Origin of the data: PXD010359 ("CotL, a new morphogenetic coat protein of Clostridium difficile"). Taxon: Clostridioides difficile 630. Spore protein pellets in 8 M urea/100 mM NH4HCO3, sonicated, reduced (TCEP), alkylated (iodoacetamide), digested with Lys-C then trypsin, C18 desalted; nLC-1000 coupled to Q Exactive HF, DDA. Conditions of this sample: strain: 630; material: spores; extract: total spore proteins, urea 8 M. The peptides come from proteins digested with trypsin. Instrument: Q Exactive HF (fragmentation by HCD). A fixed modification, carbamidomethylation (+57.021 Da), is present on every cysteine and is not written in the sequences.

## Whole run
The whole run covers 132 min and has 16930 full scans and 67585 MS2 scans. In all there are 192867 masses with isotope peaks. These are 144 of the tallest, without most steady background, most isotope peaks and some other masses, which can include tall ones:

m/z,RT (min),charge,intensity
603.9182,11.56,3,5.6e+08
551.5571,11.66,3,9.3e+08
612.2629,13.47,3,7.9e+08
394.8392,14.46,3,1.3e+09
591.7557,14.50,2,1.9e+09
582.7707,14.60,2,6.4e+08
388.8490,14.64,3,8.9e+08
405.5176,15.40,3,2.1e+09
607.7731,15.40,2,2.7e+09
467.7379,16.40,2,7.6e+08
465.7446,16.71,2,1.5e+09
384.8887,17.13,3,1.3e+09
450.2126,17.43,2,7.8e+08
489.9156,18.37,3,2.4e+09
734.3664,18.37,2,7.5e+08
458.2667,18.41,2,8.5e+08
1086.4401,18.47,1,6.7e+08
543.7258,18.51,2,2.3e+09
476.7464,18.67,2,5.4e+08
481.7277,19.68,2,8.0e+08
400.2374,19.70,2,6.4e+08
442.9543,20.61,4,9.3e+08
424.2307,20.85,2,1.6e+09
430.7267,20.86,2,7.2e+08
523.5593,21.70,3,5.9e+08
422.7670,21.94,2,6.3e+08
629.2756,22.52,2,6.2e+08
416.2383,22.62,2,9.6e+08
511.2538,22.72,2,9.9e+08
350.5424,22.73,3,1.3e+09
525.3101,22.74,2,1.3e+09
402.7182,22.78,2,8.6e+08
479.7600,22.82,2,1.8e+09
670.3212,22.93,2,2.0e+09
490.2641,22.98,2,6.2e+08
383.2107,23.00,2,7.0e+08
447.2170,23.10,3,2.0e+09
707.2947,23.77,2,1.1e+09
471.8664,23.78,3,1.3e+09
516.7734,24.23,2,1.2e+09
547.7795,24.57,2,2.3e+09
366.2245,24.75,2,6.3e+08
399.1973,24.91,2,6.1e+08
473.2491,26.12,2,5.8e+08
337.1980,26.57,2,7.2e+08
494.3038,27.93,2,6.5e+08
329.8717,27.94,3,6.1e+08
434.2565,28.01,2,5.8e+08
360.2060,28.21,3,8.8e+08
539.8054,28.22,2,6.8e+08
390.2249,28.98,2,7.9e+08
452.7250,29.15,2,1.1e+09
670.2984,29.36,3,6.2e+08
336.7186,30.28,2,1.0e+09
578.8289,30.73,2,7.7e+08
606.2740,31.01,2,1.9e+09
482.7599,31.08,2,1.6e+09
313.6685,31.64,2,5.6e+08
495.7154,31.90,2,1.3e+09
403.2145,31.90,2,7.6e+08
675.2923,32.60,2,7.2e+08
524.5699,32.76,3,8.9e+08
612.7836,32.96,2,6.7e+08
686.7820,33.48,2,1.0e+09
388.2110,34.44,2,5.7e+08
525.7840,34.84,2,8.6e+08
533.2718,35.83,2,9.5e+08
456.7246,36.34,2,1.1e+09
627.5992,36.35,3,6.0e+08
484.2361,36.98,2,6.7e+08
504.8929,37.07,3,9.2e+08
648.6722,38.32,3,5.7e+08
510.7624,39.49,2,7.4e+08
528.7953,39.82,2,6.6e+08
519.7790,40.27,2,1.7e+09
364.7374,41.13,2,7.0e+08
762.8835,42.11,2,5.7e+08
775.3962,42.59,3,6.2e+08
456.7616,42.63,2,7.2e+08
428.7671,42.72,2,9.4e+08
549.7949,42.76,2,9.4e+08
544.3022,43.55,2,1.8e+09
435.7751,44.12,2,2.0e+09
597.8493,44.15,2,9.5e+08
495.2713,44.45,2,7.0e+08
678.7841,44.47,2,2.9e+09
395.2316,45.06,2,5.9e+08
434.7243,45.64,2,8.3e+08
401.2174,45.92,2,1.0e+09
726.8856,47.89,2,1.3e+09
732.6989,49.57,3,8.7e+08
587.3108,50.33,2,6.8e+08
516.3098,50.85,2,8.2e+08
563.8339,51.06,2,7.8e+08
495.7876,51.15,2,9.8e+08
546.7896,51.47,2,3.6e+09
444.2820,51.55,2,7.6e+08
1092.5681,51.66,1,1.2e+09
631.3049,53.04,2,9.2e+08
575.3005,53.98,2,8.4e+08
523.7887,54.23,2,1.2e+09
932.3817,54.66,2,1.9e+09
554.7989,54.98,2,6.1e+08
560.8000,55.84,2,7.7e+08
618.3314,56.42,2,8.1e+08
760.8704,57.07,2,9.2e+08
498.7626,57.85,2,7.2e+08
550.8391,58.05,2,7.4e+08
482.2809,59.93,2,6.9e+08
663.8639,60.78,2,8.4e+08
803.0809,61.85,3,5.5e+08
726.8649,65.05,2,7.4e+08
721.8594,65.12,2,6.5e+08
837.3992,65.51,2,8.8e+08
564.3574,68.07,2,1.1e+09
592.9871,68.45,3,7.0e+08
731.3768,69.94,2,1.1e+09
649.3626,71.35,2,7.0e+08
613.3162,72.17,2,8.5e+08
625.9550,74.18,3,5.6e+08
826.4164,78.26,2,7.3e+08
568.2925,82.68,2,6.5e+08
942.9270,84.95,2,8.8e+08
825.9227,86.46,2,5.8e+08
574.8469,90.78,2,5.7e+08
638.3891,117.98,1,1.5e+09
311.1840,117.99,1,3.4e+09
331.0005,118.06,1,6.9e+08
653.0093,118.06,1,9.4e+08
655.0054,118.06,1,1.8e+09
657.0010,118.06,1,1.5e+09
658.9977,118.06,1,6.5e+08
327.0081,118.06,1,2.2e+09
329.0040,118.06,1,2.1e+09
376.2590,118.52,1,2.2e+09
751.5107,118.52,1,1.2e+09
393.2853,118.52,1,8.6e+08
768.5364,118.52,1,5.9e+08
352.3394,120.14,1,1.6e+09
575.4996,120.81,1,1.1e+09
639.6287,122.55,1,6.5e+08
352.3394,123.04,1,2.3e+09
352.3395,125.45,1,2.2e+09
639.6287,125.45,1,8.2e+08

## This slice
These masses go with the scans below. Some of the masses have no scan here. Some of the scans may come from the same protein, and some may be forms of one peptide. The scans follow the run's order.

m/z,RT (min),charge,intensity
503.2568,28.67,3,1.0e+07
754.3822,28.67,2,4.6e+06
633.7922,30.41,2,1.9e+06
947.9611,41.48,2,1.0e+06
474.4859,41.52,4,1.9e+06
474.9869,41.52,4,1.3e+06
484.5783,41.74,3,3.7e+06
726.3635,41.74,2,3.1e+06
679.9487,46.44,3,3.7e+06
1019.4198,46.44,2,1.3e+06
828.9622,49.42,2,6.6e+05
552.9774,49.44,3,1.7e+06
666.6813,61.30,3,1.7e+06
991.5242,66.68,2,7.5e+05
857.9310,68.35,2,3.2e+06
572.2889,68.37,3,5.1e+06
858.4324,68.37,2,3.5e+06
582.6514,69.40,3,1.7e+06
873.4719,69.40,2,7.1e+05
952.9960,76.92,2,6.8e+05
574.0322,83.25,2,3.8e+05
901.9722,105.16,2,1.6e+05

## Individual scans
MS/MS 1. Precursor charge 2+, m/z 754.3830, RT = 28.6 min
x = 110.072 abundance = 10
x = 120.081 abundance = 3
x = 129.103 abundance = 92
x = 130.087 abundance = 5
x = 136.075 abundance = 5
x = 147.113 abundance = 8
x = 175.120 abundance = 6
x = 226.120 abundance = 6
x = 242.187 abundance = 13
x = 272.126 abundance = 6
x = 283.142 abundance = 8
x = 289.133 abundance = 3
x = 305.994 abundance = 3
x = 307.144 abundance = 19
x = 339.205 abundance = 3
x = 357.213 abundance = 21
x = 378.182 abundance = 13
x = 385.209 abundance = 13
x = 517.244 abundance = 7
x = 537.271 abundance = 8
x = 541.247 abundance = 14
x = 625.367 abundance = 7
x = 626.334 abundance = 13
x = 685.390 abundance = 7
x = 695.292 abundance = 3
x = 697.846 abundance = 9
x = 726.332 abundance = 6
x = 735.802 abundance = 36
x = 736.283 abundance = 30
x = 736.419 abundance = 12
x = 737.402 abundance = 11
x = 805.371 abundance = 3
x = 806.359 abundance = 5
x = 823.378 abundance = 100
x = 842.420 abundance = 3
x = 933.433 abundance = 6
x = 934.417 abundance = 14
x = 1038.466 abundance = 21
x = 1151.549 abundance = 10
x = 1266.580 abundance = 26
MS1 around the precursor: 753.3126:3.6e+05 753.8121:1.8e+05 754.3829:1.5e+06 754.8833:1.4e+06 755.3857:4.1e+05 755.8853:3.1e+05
Match: LKDLSQPGQYACK (almost certain, 99%)
Labelled peaks: 147.113 [y1], 307.144 [y2], 378.182 [y3], 541.247 [y4], 726.332 [y6], 823.378 [y7], 1038.466 [y9], 1151.549 [y10], 1266.580 [y11], 697.846 [y12++], 242.187 [b2], 357.213 [b3], 685.390 [b6], 129.103 [y1-H2O], 130.087 [y1-NH3], 289.133 [y2-H2O], 806.359 [y7-NH3], 934.417 [y8-NH3], 339.205 [b3-H2O], 226.120 [internal-QP], 283.142 [internal-QPG], 517.244 [internal-PGQYA], 136.075 [imm. Y]

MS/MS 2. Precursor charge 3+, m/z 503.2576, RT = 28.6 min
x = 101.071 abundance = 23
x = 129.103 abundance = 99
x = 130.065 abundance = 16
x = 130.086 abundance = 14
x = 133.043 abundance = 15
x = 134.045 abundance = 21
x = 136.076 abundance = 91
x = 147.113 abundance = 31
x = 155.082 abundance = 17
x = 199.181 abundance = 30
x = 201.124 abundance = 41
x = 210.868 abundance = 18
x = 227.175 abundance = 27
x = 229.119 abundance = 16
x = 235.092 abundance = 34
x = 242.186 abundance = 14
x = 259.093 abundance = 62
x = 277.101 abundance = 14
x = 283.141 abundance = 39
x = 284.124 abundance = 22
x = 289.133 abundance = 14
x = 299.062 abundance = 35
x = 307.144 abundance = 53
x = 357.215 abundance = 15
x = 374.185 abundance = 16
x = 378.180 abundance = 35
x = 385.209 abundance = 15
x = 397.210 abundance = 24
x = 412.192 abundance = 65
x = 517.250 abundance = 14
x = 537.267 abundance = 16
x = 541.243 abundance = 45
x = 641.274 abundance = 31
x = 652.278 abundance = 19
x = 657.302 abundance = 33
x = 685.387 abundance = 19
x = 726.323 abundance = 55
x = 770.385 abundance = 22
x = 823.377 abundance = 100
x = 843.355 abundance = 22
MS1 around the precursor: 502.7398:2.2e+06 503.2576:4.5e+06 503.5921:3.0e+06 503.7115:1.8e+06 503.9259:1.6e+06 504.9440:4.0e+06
The same neutral mass as scan 1, in a different charge state and at about the same time. Shared peaks include that scan's b3, b6, y1, y2, y3, y4, y6 and y7.
Match: LKDLSQPGQYACK (almost certain, 99%)
Labelled peaks: 147.113 [y1], 307.144 [y2], 378.180 [y3], 541.243 [y4], 726.323 [y6], 823.377 [y7], 412.192 [y7++], 242.186 [b2], 357.215 [b3], 685.387 [b6], 129.103 [y1-H2O], 130.086 [y1-NH3], 289.133 [y2-H2O], 652.278 [y5-NH3], 155.082 [internal-PG], 201.124 [internal-LS], 229.119 [internal-DL], 283.141 [internal-QPG], 101.071 [imm. Q], 133.043 [imm. C(cam)], 136.076 [imm. Y]

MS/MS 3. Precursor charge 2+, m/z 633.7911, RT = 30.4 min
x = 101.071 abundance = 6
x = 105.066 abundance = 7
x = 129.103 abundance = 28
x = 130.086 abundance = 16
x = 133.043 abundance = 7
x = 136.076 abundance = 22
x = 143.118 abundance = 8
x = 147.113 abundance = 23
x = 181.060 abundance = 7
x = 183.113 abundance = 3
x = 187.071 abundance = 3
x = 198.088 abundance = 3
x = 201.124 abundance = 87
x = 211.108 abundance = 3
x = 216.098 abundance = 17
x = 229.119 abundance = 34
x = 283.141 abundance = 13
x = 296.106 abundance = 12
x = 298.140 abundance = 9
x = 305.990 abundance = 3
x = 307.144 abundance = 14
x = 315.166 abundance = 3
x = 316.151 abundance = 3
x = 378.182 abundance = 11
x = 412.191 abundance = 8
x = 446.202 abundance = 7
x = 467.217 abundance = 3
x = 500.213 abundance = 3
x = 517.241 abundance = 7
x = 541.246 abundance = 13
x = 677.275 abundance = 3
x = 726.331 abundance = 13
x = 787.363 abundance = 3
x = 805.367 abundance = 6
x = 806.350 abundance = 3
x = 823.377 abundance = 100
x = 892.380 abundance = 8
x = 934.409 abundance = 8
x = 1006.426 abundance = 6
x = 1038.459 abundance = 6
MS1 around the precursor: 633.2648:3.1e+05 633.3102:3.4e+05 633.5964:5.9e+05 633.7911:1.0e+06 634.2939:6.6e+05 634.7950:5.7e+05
Compared with scan 2, this peptide measures about 241.18 Da lighter. Shared peaks include that scan's y1, y2, y3, y4, y7 and y7++.
Match: DLSQPGQYACK (almost certain, 99%)
Labelled peaks: 147.113 [y1], 307.144 [y2], 378.182 [y3], 541.246 [y4], 823.377 [y7], 412.191 [y7++], 1038.459 [y9], 229.119 [b2], 316.151 [b3], 129.103 [y1-H2O], 130.086 [y1-NH3], 806.350 [y7-NH3], 934.409 [y8-NH3], 211.108 [b2-H2O], 298.140 [b3-H2O], 201.124 [a2], 198.088 [internal-SQ-H2O], 216.098 [internal-SQ], 283.141 [internal-QPG], 446.202 [internal-PGQY], 517.241 [internal-PGQYA], 677.275 [internal-PGQYAC], 101.071 [imm. Q], 133.043 [imm. C(cam)], 136.076 [imm. Y]

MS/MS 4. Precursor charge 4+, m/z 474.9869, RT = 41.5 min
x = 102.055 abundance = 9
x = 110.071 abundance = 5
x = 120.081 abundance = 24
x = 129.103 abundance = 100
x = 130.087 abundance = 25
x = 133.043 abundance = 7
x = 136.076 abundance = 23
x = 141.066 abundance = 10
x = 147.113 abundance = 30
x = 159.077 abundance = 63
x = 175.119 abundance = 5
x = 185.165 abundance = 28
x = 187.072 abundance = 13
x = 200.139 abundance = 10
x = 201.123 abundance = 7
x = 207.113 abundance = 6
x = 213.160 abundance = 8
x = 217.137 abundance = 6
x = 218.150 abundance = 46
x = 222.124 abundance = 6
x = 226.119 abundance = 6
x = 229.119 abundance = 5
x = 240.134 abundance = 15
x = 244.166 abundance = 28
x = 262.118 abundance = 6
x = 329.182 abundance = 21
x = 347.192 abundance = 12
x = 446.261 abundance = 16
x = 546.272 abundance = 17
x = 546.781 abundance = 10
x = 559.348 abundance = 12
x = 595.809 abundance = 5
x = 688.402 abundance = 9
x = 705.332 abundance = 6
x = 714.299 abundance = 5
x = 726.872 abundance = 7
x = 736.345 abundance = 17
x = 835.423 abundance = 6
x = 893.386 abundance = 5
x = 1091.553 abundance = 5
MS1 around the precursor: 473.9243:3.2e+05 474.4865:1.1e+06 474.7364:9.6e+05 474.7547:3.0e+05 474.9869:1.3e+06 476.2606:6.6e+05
Match: DAEKFNVCDKEIVEAK with an M+2 precursor (almost certain, 99%)
Labelled peaks: 147.113 [y1], 218.150 [y2], 347.192 [y3], 446.261 [y4], 559.348 [y5], 1091.553 [y9], 546.272 [y9++], 595.809 [y10++], 187.072 [b2], 705.332 [b6], 129.103 [y1-H2O], 130.087 [y1-NH3], 200.139 [y2-H2O], 201.123 [y2-NH3], 329.182 [y3-H2O], 159.077 [a2], 185.165 [internal-IV-CO], 213.160 [internal-IV], 229.119 [internal-VE], 262.118 [internal-FN], 102.055 [imm. E], 120.081 [imm. F], 133.043 [imm. C(cam)]

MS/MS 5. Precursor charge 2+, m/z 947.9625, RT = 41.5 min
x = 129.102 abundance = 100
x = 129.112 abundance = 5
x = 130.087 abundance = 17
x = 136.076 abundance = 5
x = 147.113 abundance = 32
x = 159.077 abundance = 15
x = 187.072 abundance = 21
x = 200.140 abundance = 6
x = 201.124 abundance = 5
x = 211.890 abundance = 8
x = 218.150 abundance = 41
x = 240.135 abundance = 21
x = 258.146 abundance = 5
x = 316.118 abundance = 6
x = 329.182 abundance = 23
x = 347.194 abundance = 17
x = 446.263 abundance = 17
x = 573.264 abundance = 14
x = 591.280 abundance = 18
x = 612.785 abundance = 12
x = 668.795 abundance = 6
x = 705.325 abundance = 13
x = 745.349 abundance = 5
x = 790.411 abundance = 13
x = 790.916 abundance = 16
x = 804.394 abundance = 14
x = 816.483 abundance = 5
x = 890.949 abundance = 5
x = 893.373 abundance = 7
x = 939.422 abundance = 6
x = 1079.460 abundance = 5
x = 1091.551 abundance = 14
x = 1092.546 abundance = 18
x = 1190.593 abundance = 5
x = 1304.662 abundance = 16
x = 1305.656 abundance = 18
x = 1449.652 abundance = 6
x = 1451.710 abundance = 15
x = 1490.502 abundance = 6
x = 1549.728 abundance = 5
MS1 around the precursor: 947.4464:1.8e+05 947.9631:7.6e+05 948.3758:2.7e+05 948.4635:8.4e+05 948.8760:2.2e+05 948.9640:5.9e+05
Match: DAEKFNVCDKEIVEAK (almost certain, 99%)
Labelled peaks: 147.113 [y1], 218.150 [y2], 347.194 [y3], 446.263 [y4], 816.483 [y7], 1091.551 [y9], 1190.593 [y10], 1304.662 [y11], 1451.710 [y12], 790.411 [y13++], 187.072 [b2], 316.118 [b3], 591.280 [b5], 705.325 [b6], 804.394 [b7], 1079.460 [b9], 668.795 [b11++], 1449.652 [b12], 129.102 [y1-H2O], 130.087 [y1-NH3], 200.140 [y2-H2O], 201.124 [y2-NH3], 329.182 [y3-H2O], 573.264 [b5-H2O], 159.077 [a2], 240.135 [internal-EK-H2O], 258.146 [internal-EK], 790.916 [y13++ isotope], 1092.546 [y9 isotope], 1305.656 [y11 isotope]

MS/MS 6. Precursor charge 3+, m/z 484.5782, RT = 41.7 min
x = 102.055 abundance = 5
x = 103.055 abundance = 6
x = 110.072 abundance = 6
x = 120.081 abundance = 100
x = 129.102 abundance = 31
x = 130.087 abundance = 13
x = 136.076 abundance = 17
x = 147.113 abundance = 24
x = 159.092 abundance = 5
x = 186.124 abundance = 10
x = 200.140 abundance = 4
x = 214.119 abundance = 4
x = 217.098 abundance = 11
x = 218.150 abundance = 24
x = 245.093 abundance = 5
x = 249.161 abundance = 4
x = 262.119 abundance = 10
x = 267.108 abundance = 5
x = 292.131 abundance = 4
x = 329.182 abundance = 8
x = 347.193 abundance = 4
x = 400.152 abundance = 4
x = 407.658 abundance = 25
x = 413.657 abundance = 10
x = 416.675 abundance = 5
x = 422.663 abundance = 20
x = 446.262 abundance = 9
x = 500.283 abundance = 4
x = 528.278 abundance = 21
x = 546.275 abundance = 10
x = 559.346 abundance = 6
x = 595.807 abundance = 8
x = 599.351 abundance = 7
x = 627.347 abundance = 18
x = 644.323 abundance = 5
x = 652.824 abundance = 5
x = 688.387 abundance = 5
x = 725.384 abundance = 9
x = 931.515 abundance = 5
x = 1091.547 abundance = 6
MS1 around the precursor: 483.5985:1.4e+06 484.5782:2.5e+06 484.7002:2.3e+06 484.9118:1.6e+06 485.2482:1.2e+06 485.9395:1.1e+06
Compared with scan 5, this peptide measures about 443.20 Da lighter. Shared peaks include that scan's y1, y2, y3, y4 and y9.
Match: FNVCDKEIVEAK (almost certain, 99%)
Labelled peaks: 147.113 [y1], 218.150 [y2], 347.193 [y3], 446.262 [y4], 559.346 [y5], 688.387 [y6], 931.515 [y8], 1091.547 [y9], 546.275 [y9++], 595.807 [y10++], 652.824 [y11++], 262.119 [b2], 129.102 [y1-H2O], 130.087 [y1-NH3], 200.140 [y2-H2O], 329.182 [y3-H2O], 644.323 [y11-NH3++], 245.093 [b2-NH3], 186.124 [internal-NV-CO], 214.119 [internal-NV], 102.055 [imm. E], 120.081 [imm. F]

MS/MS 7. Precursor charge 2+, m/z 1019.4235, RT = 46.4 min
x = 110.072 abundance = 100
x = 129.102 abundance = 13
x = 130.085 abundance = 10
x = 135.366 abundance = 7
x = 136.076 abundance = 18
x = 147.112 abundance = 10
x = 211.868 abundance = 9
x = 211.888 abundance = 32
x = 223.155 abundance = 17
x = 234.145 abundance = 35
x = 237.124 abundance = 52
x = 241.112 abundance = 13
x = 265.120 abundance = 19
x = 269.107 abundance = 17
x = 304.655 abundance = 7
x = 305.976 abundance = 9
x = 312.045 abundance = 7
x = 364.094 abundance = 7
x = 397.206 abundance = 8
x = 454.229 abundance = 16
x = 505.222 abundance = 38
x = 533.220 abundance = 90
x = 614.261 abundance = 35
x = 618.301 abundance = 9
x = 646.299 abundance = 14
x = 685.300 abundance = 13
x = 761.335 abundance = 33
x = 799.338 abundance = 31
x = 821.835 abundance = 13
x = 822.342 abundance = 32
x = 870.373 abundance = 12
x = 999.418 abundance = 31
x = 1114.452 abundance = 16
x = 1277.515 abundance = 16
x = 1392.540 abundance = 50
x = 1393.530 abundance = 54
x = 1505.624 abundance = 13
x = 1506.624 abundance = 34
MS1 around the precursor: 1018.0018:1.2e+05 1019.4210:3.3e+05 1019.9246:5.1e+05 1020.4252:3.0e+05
Match: TYMHIDYDEANACGYSK (almost certain, 99%)
Labelled peaks: 147.112 [y1], 234.145 [y2], 397.206 [y3], 454.229 [y4], 614.261 [y5], 685.300 [y6], 799.338 [y7], 870.373 [y8], 999.418 [y9], 1114.452 [y10], 1277.515 [y11], 1392.540 [y12], 1505.624 [y13], 821.835 [y14++], 265.120 [b2], 533.220 [b4], 646.299 [b5], 761.335 [b6], 129.102 [y1-H2O], 130.085 [y1-NH3], 237.124 [a2], 505.222 [a4], 241.112 [internal-MH-CO], 269.107 [internal-MH], 110.072 [imm. H], 136.076 [imm. Y]

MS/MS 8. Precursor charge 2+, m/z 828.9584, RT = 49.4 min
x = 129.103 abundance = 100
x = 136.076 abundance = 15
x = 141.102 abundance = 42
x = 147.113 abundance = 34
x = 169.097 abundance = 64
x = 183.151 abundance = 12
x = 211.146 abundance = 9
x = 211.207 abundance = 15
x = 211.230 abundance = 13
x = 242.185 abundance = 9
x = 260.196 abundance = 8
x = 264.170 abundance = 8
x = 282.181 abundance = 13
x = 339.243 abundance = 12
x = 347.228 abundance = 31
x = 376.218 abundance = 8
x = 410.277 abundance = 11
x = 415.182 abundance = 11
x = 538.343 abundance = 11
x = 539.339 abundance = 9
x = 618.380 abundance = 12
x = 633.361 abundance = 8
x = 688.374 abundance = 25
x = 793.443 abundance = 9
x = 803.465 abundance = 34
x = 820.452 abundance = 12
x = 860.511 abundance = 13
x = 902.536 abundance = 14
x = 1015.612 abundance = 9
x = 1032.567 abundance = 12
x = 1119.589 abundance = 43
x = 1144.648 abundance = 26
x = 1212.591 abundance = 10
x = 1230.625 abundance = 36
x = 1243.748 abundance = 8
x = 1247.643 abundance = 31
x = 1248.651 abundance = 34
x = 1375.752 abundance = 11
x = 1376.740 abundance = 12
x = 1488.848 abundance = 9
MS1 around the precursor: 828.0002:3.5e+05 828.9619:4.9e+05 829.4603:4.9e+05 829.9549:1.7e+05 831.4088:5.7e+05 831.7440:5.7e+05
Match: APIKQSGDLEGTLSIK (almost certain, 99%)
Labelled peaks: 147.113 [y1], 260.196 [y2], 347.228 [y3], 618.380 [y6], 860.511 [y8], 1032.567 [y10], 1119.589 [y11], 1247.643 [y12], 1375.752 [y13], 688.374 [y13++], 1488.848 [y14], 793.443 [y15++], 169.097 [b2], 282.181 [b3], 410.277 [b4], 538.343 [b5], 129.103 [y1-H2O], 242.185 [y2-H2O], 1230.625 [y12-NH3], 264.170 [b3-H2O], 141.102 [a2], 820.452 [p-NH3++], 183.151 [internal-PI-CO], 211.146 [internal-PI], 415.182 [internal-GDLE], 1248.651 [y12 isotope]

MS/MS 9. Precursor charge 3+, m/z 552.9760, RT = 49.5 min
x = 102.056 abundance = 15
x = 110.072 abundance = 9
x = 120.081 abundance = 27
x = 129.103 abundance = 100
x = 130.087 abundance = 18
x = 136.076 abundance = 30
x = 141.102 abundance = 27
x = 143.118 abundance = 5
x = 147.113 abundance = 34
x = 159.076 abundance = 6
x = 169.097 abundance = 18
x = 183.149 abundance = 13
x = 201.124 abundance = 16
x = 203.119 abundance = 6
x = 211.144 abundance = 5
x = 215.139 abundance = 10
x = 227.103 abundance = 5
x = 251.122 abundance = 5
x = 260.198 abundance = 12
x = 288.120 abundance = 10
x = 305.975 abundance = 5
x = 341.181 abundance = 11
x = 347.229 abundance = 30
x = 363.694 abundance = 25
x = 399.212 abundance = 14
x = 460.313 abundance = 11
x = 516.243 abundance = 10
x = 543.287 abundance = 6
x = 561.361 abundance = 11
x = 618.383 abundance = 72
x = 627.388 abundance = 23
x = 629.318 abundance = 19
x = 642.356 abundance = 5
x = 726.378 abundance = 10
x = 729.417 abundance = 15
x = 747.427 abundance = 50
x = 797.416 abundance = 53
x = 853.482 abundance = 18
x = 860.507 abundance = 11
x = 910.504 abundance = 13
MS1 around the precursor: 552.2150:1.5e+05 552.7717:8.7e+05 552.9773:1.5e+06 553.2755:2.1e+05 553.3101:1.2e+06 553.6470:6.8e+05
Same neutral mass as scan 8, at another charge and at about the same time. Recurring here: scan 8's b2, y1, y2, y3, y6 and y8.
Match: APIKQSGDLEGTLSIK (almost certain, 99%)
Labelled peaks: 147.113 [y1], 260.198 [y2], 347.229 [y3], 460.313 [y4], 561.361 [y5], 618.383 [y6], 747.427 [y7], 860.507 [y8], 169.097 [b2], 797.416 [b8], 399.212 [b8++], 910.504 [b9], 129.103 [y1-H2O], 130.087 [y1-NH3], 729.417 [y7-H2O], 141.102 [a2], 159.076 [internal-GT], 183.149 [internal-PI-CO], 201.124 [internal-LS], 211.144 [internal-PI], 215.139 [internal-TL], 288.120 [internal-EGT], 102.056 [imm. E]

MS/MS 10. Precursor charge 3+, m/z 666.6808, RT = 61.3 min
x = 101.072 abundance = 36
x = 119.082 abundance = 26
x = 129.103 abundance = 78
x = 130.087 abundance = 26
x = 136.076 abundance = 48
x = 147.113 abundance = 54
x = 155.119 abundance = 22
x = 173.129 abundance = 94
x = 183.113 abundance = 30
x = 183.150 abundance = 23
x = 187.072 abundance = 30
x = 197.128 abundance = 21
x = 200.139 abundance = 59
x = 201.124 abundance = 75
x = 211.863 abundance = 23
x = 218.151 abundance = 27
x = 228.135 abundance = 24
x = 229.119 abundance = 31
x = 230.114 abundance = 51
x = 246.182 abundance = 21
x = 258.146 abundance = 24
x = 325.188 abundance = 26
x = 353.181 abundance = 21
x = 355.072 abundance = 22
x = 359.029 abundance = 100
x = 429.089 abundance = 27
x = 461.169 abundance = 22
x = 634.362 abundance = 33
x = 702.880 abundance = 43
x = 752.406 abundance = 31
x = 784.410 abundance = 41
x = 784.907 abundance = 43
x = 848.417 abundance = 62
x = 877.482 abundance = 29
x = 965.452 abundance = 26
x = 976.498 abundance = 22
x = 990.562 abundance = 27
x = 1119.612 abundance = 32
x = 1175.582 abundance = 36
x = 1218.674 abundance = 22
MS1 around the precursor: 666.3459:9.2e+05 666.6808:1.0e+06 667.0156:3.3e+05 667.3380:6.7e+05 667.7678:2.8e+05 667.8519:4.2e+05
Match: ISTQYGEVELDKGLM(+15.99)VAK with an M+1 precursor (almost certain, 99%)
Labelled peaks: 147.113 [y1], 218.151 [y2], 634.362 [y6], 877.482 [y8], 990.562 [y9], 1119.612 [y10], 1218.674 [y11], 702.880 [y13++], 784.410 [y14++], 201.124 [b2], 129.103 [y1-H2O], 130.087 [y1-NH3], 200.139 [y2-H2O], 752.406 [y14-CH4SO++], 183.113 [b2-H2O], 173.129 [a2], 101.072 [imm. Q], 136.076 [imm. Y], 784.907 [y14++ isotope]

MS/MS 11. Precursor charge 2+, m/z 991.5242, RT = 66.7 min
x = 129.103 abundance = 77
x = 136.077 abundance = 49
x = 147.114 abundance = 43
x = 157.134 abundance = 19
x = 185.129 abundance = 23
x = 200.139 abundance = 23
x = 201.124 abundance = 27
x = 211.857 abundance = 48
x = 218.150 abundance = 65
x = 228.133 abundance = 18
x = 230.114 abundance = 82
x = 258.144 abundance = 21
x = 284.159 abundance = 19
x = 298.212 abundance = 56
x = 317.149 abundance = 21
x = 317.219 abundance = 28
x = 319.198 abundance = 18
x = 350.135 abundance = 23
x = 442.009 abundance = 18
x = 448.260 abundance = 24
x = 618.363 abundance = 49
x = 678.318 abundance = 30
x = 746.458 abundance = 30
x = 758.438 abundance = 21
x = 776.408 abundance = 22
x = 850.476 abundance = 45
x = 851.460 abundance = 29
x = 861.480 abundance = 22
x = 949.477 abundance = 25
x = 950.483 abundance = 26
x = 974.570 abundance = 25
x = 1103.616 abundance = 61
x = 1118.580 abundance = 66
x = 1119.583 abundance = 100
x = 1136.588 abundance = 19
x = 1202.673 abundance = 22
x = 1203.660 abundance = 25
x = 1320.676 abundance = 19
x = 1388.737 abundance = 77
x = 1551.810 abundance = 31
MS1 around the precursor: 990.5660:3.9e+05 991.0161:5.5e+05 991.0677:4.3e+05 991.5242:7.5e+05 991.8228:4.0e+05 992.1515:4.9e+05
Match: ISTQYGEVELDKGLMVAK with an M+1 precursor (almost certain, 99%)
Labelled peaks: 147.114 [y1], 218.150 [y2], 317.219 [y3], 448.260 [y4], 618.363 [y6], 746.458 [y7], 861.480 [y8], 974.570 [y9], 1103.616 [y10], 1202.673 [y11], 1388.737 [y13], 1551.810 [y14], 776.408 [y14++], 201.124 [b2], 129.103 [y1-H2O], 200.139 [y2-H2O], 284.159 [b3-H2O], 230.114 [internal-TQ], 317.149 [internal-STQ], 350.135 [internal-YGE], 136.077 [imm. Y]

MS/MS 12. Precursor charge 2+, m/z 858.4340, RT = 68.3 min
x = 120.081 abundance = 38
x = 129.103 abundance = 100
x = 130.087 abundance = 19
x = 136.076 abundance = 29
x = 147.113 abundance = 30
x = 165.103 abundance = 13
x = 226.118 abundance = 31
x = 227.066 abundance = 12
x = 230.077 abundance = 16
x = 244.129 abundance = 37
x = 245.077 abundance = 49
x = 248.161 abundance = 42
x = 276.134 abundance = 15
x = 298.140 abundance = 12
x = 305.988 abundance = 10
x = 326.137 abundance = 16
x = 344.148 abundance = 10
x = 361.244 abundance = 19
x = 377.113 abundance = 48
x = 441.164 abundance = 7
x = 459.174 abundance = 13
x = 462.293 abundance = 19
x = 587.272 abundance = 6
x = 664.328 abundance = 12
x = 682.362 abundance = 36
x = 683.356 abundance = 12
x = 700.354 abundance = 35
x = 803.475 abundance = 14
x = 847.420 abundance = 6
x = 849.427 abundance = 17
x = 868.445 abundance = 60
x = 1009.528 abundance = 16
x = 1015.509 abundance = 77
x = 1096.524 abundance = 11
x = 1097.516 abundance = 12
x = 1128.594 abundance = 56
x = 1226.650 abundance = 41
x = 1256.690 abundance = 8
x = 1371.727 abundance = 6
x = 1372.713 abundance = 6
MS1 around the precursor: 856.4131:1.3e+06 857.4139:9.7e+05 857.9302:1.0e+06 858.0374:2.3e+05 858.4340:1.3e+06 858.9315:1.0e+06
Match: EDVDKLFGEGYTLTK with an M+1 precursor (almost certain, 99%)
Labelled peaks: 147.113 [y1], 248.161 [y2], 361.244 [y3], 462.293 [y4], 868.445 [y8], 1015.509 [y9], 1128.594 [y10], 1256.690 [y11], 1371.727 [y12], 245.077 [b2], 344.148 [b3], 459.174 [b4], 587.272 [b5], 700.354 [b6], 847.420 [b7], 129.103 [y1-H2O], 130.087 [y1-NH3], 227.066 [b2-H2O], 326.137 [b3-H2O], 441.164 [b4-H2O], 849.427 [p-NH3++], 244.129 [internal-DK], 120.081 [imm. F], 136.076 [imm. Y]

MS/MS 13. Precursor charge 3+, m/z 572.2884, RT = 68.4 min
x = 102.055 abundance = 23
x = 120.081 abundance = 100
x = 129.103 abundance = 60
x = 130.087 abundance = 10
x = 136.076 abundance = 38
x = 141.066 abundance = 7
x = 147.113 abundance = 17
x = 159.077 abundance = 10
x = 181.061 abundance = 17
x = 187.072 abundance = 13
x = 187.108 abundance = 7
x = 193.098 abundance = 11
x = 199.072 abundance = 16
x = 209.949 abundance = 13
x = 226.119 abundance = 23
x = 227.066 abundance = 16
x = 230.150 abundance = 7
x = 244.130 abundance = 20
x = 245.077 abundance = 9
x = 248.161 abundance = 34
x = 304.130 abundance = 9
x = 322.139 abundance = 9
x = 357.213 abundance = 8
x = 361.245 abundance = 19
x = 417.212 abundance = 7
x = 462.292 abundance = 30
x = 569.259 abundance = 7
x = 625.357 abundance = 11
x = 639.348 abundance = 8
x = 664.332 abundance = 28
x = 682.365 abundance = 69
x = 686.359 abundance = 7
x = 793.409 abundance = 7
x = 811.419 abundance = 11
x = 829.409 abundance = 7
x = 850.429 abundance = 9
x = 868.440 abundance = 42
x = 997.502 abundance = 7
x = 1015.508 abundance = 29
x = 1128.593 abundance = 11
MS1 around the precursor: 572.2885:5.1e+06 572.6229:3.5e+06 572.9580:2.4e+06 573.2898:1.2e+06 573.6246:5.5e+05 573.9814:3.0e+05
Match: EDVDKLFGEGYTLTK (almost certain, 99%)
Labelled peaks: 147.113 [y1], 248.161 [y2], 361.245 [y3], 462.292 [y4], 625.357 [y5], 811.419 [y7], 868.440 [y8], 1015.508 [y9], 1128.593 [y10], 686.359 [y12++], 793.409 [y14++], 245.077 [b2], 129.103 [y1-H2O], 130.087 [y1-NH3], 230.150 [y2-H2O], 850.429 [y8-H2O], 997.502 [y9-H2O], 227.066 [b2-H2O], 569.259 [b5-H2O], 829.409 [b7-H2O], 102.055 [a1], 159.077 [internal-GE-CO], 187.072 [internal-GE], 244.130 [internal-DK], 304.130 [internal-GYT-H2O], 322.139 [internal-GYT], 357.213 [internal-DKL], 120.081 [imm. F], 136.076 [imm. Y]

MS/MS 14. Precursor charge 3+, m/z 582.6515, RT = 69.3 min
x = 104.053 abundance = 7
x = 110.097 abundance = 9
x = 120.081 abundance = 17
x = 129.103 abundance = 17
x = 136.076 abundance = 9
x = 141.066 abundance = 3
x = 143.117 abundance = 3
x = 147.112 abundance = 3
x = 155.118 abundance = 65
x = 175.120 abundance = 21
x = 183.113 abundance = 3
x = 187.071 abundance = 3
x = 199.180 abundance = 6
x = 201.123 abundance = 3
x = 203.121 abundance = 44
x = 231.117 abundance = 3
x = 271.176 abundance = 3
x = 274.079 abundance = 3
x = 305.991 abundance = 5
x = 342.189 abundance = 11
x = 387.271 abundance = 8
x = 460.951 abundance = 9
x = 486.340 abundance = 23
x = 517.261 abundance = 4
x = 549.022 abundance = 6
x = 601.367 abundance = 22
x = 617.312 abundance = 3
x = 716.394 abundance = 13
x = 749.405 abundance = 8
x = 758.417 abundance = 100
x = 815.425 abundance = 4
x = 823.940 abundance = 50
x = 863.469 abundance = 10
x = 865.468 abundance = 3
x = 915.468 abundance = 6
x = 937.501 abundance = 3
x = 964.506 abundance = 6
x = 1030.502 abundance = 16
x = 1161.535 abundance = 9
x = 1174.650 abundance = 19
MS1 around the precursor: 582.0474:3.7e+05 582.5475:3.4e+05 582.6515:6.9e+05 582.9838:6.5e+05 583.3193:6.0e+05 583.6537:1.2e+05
Match: VMGQRPLTFDDVVIR (almost certain, 99%)
Labelled peaks: 175.120 [y1], 387.271 [y3], 486.340 [y4], 601.367 [y5], 716.394 [y6], 863.469 [y7], 964.506 [y8], 1174.650 [y10], 758.417 [y13++], 823.940 [y14++], 231.117 [b2], 271.176 [y2-NH3], 749.405 [y13-H2O++], 815.425 [y14-NH3++], 865.468 [b8-H2O], 203.121 [a2], 342.189 [internal-GQR], 104.053 [imm. M], 120.081 [imm. F]

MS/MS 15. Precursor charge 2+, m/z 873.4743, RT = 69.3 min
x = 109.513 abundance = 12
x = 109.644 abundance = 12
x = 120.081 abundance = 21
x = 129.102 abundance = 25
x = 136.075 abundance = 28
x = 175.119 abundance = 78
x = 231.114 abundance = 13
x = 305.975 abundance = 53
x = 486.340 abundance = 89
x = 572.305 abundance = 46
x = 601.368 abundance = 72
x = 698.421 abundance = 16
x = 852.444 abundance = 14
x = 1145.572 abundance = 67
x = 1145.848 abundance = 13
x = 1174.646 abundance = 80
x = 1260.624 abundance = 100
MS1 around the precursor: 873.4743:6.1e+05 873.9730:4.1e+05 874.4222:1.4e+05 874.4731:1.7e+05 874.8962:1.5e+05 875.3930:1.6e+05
The same neutral mass as scan 14, at another charge and at about the same time. Shared peaks include that scan's b2, y1, y4, y5 and y10.
Match: VMGQRPLTFDDVVIR (highly likely, 90%)
Labelled peaks: 175.119 [y1], 486.340 [y4], 601.368 [y5], 1174.646 [y10], 231.114 [b2], 572.305 [b5], 1145.572 [b10], 1260.624 [b11], 120.081 [imm. F]

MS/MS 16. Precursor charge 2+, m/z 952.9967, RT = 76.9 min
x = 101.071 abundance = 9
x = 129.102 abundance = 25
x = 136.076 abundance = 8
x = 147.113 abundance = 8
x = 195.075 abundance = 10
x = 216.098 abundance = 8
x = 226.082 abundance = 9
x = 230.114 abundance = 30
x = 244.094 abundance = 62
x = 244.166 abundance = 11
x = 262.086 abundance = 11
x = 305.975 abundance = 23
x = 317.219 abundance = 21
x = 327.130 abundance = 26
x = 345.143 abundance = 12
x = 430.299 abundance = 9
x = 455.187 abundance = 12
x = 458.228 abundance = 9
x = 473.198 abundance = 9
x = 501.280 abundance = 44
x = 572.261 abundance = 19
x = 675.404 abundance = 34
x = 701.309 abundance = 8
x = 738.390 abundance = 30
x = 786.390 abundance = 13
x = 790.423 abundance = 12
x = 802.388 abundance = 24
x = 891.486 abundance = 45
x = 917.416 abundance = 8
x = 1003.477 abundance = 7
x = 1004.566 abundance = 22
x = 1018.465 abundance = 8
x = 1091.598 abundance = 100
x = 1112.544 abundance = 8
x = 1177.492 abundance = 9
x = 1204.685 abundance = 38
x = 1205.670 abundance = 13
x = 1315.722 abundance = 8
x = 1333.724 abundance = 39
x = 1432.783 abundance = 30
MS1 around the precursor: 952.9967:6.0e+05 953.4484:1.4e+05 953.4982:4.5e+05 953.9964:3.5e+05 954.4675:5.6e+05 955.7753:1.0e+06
Match: NETQVEISLTDGSTLGLK (almost certain, 99%)
Labelled peaks: 147.113 [y1], 317.219 [y3], 430.299 [y4], 675.404 [y7], 790.423 [y8], 891.486 [y9], 1004.566 [y10], 1091.598 [y11], 1204.685 [y12], 1333.724 [y13], 1432.783 [y14], 244.094 [b2], 345.143 [b3], 473.198 [b4], 572.261 [b5], 701.309 [b6], 129.102 [y1-H2O], 1315.722 [y13-H2O], 226.082 [b2-H2O], 327.130 [b3-H2O], 455.187 [b4-H2O], 216.098 [a2], 230.114 [internal-TQ], 458.228 [internal-ETQV], 101.071 [imm. Q]

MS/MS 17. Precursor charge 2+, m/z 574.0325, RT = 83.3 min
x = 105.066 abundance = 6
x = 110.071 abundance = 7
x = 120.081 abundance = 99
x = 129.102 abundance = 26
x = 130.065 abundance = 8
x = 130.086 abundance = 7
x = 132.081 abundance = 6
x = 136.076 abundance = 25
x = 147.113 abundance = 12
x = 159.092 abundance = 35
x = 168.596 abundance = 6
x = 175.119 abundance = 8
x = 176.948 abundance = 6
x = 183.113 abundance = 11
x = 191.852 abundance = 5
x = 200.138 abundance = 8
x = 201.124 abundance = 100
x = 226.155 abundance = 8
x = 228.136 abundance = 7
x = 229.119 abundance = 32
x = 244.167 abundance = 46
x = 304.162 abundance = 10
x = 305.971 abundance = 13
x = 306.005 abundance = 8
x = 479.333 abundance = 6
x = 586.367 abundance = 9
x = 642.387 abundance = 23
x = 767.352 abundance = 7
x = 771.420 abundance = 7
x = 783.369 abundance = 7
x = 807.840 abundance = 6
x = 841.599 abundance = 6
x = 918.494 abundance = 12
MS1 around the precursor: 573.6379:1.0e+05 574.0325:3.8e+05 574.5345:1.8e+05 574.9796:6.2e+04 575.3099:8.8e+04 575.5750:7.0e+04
Match: unknown

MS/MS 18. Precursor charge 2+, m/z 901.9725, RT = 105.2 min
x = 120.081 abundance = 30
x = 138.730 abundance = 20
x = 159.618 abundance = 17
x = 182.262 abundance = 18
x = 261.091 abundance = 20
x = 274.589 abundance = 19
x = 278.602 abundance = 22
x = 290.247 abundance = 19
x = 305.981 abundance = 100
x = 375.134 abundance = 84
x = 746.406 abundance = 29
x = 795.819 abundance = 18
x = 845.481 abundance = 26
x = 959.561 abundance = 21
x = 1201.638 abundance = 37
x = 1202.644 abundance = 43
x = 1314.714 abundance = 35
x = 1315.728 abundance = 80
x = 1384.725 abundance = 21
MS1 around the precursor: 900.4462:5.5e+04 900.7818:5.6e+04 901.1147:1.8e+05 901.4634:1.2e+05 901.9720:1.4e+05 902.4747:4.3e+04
Match: MENLLNEIVEEVITR with an M+1 precursor (highly likely, 90%)
Labelled peaks: 746.406 [y6], 845.481 [y7], 1201.638 [y10], 1314.714 [y11], 261.091 [b2], 375.134 [b3], 1202.644 [y10 isotope], 1315.728 [y11 isotope]

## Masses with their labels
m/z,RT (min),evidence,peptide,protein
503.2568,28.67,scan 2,LKDLSQPGQYACK,pduL
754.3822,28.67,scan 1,LKDLSQPGQYACK,pduL
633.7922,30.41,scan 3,DLSQPGQYACK,pduL
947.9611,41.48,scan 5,DAEKFNVCDKEIVEAK,pduL
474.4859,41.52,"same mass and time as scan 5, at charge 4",DAEKFNVCDKEIVEAK,pduL
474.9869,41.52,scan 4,DAEKFNVCDKEIVEAK with an M+2 precursor,pduL
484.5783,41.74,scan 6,FNVCDKEIVEAK,pduL
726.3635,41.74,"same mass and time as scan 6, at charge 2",FNVCDKEIVEAK,pduL
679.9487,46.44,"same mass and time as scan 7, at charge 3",TYMHIDYDEANACGYSK,pduL
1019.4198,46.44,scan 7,TYMHIDYDEANACGYSK,pduL
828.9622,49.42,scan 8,APIKQSGDLEGTLSIK,pduL
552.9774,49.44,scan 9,APIKQSGDLEGTLSIK,pduL
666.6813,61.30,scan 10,ISTQYGEVELDKGLM(+15.99)VAK with an M+1 precursor,pduL
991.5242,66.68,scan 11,ISTQYGEVELDKGLMVAK with an M+1 precursor,pduL
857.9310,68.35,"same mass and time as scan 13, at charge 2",EDVDKLFGEGYTLTK,pduL
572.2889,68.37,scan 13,EDVDKLFGEGYTLTK,pduL
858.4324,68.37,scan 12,EDVDKLFGEGYTLTK with an M+1 precursor,pduL
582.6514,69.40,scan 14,VMGQRPLTFDDVVIR,pduL
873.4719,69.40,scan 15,VMGQRPLTFDDVVIR,pduL
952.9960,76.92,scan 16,NETQVEISLTDGSTLGLK,pduL
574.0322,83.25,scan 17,unassigned,-
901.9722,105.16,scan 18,MENLLNEIVEEVITR with an M+1 precursor,pduL

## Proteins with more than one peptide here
- Scans 1, 2, 3, 4, 5, 6, 7, 8, 9, 10, 11, 12, 13, 14, 15, 16 and 18: 11 peptides of Phosphate propanoyltransferase (pduL, Q187N2). These scans cover residues 1-15, 36-63, 86-137, 146-176 and 183-199 of its 209 residues.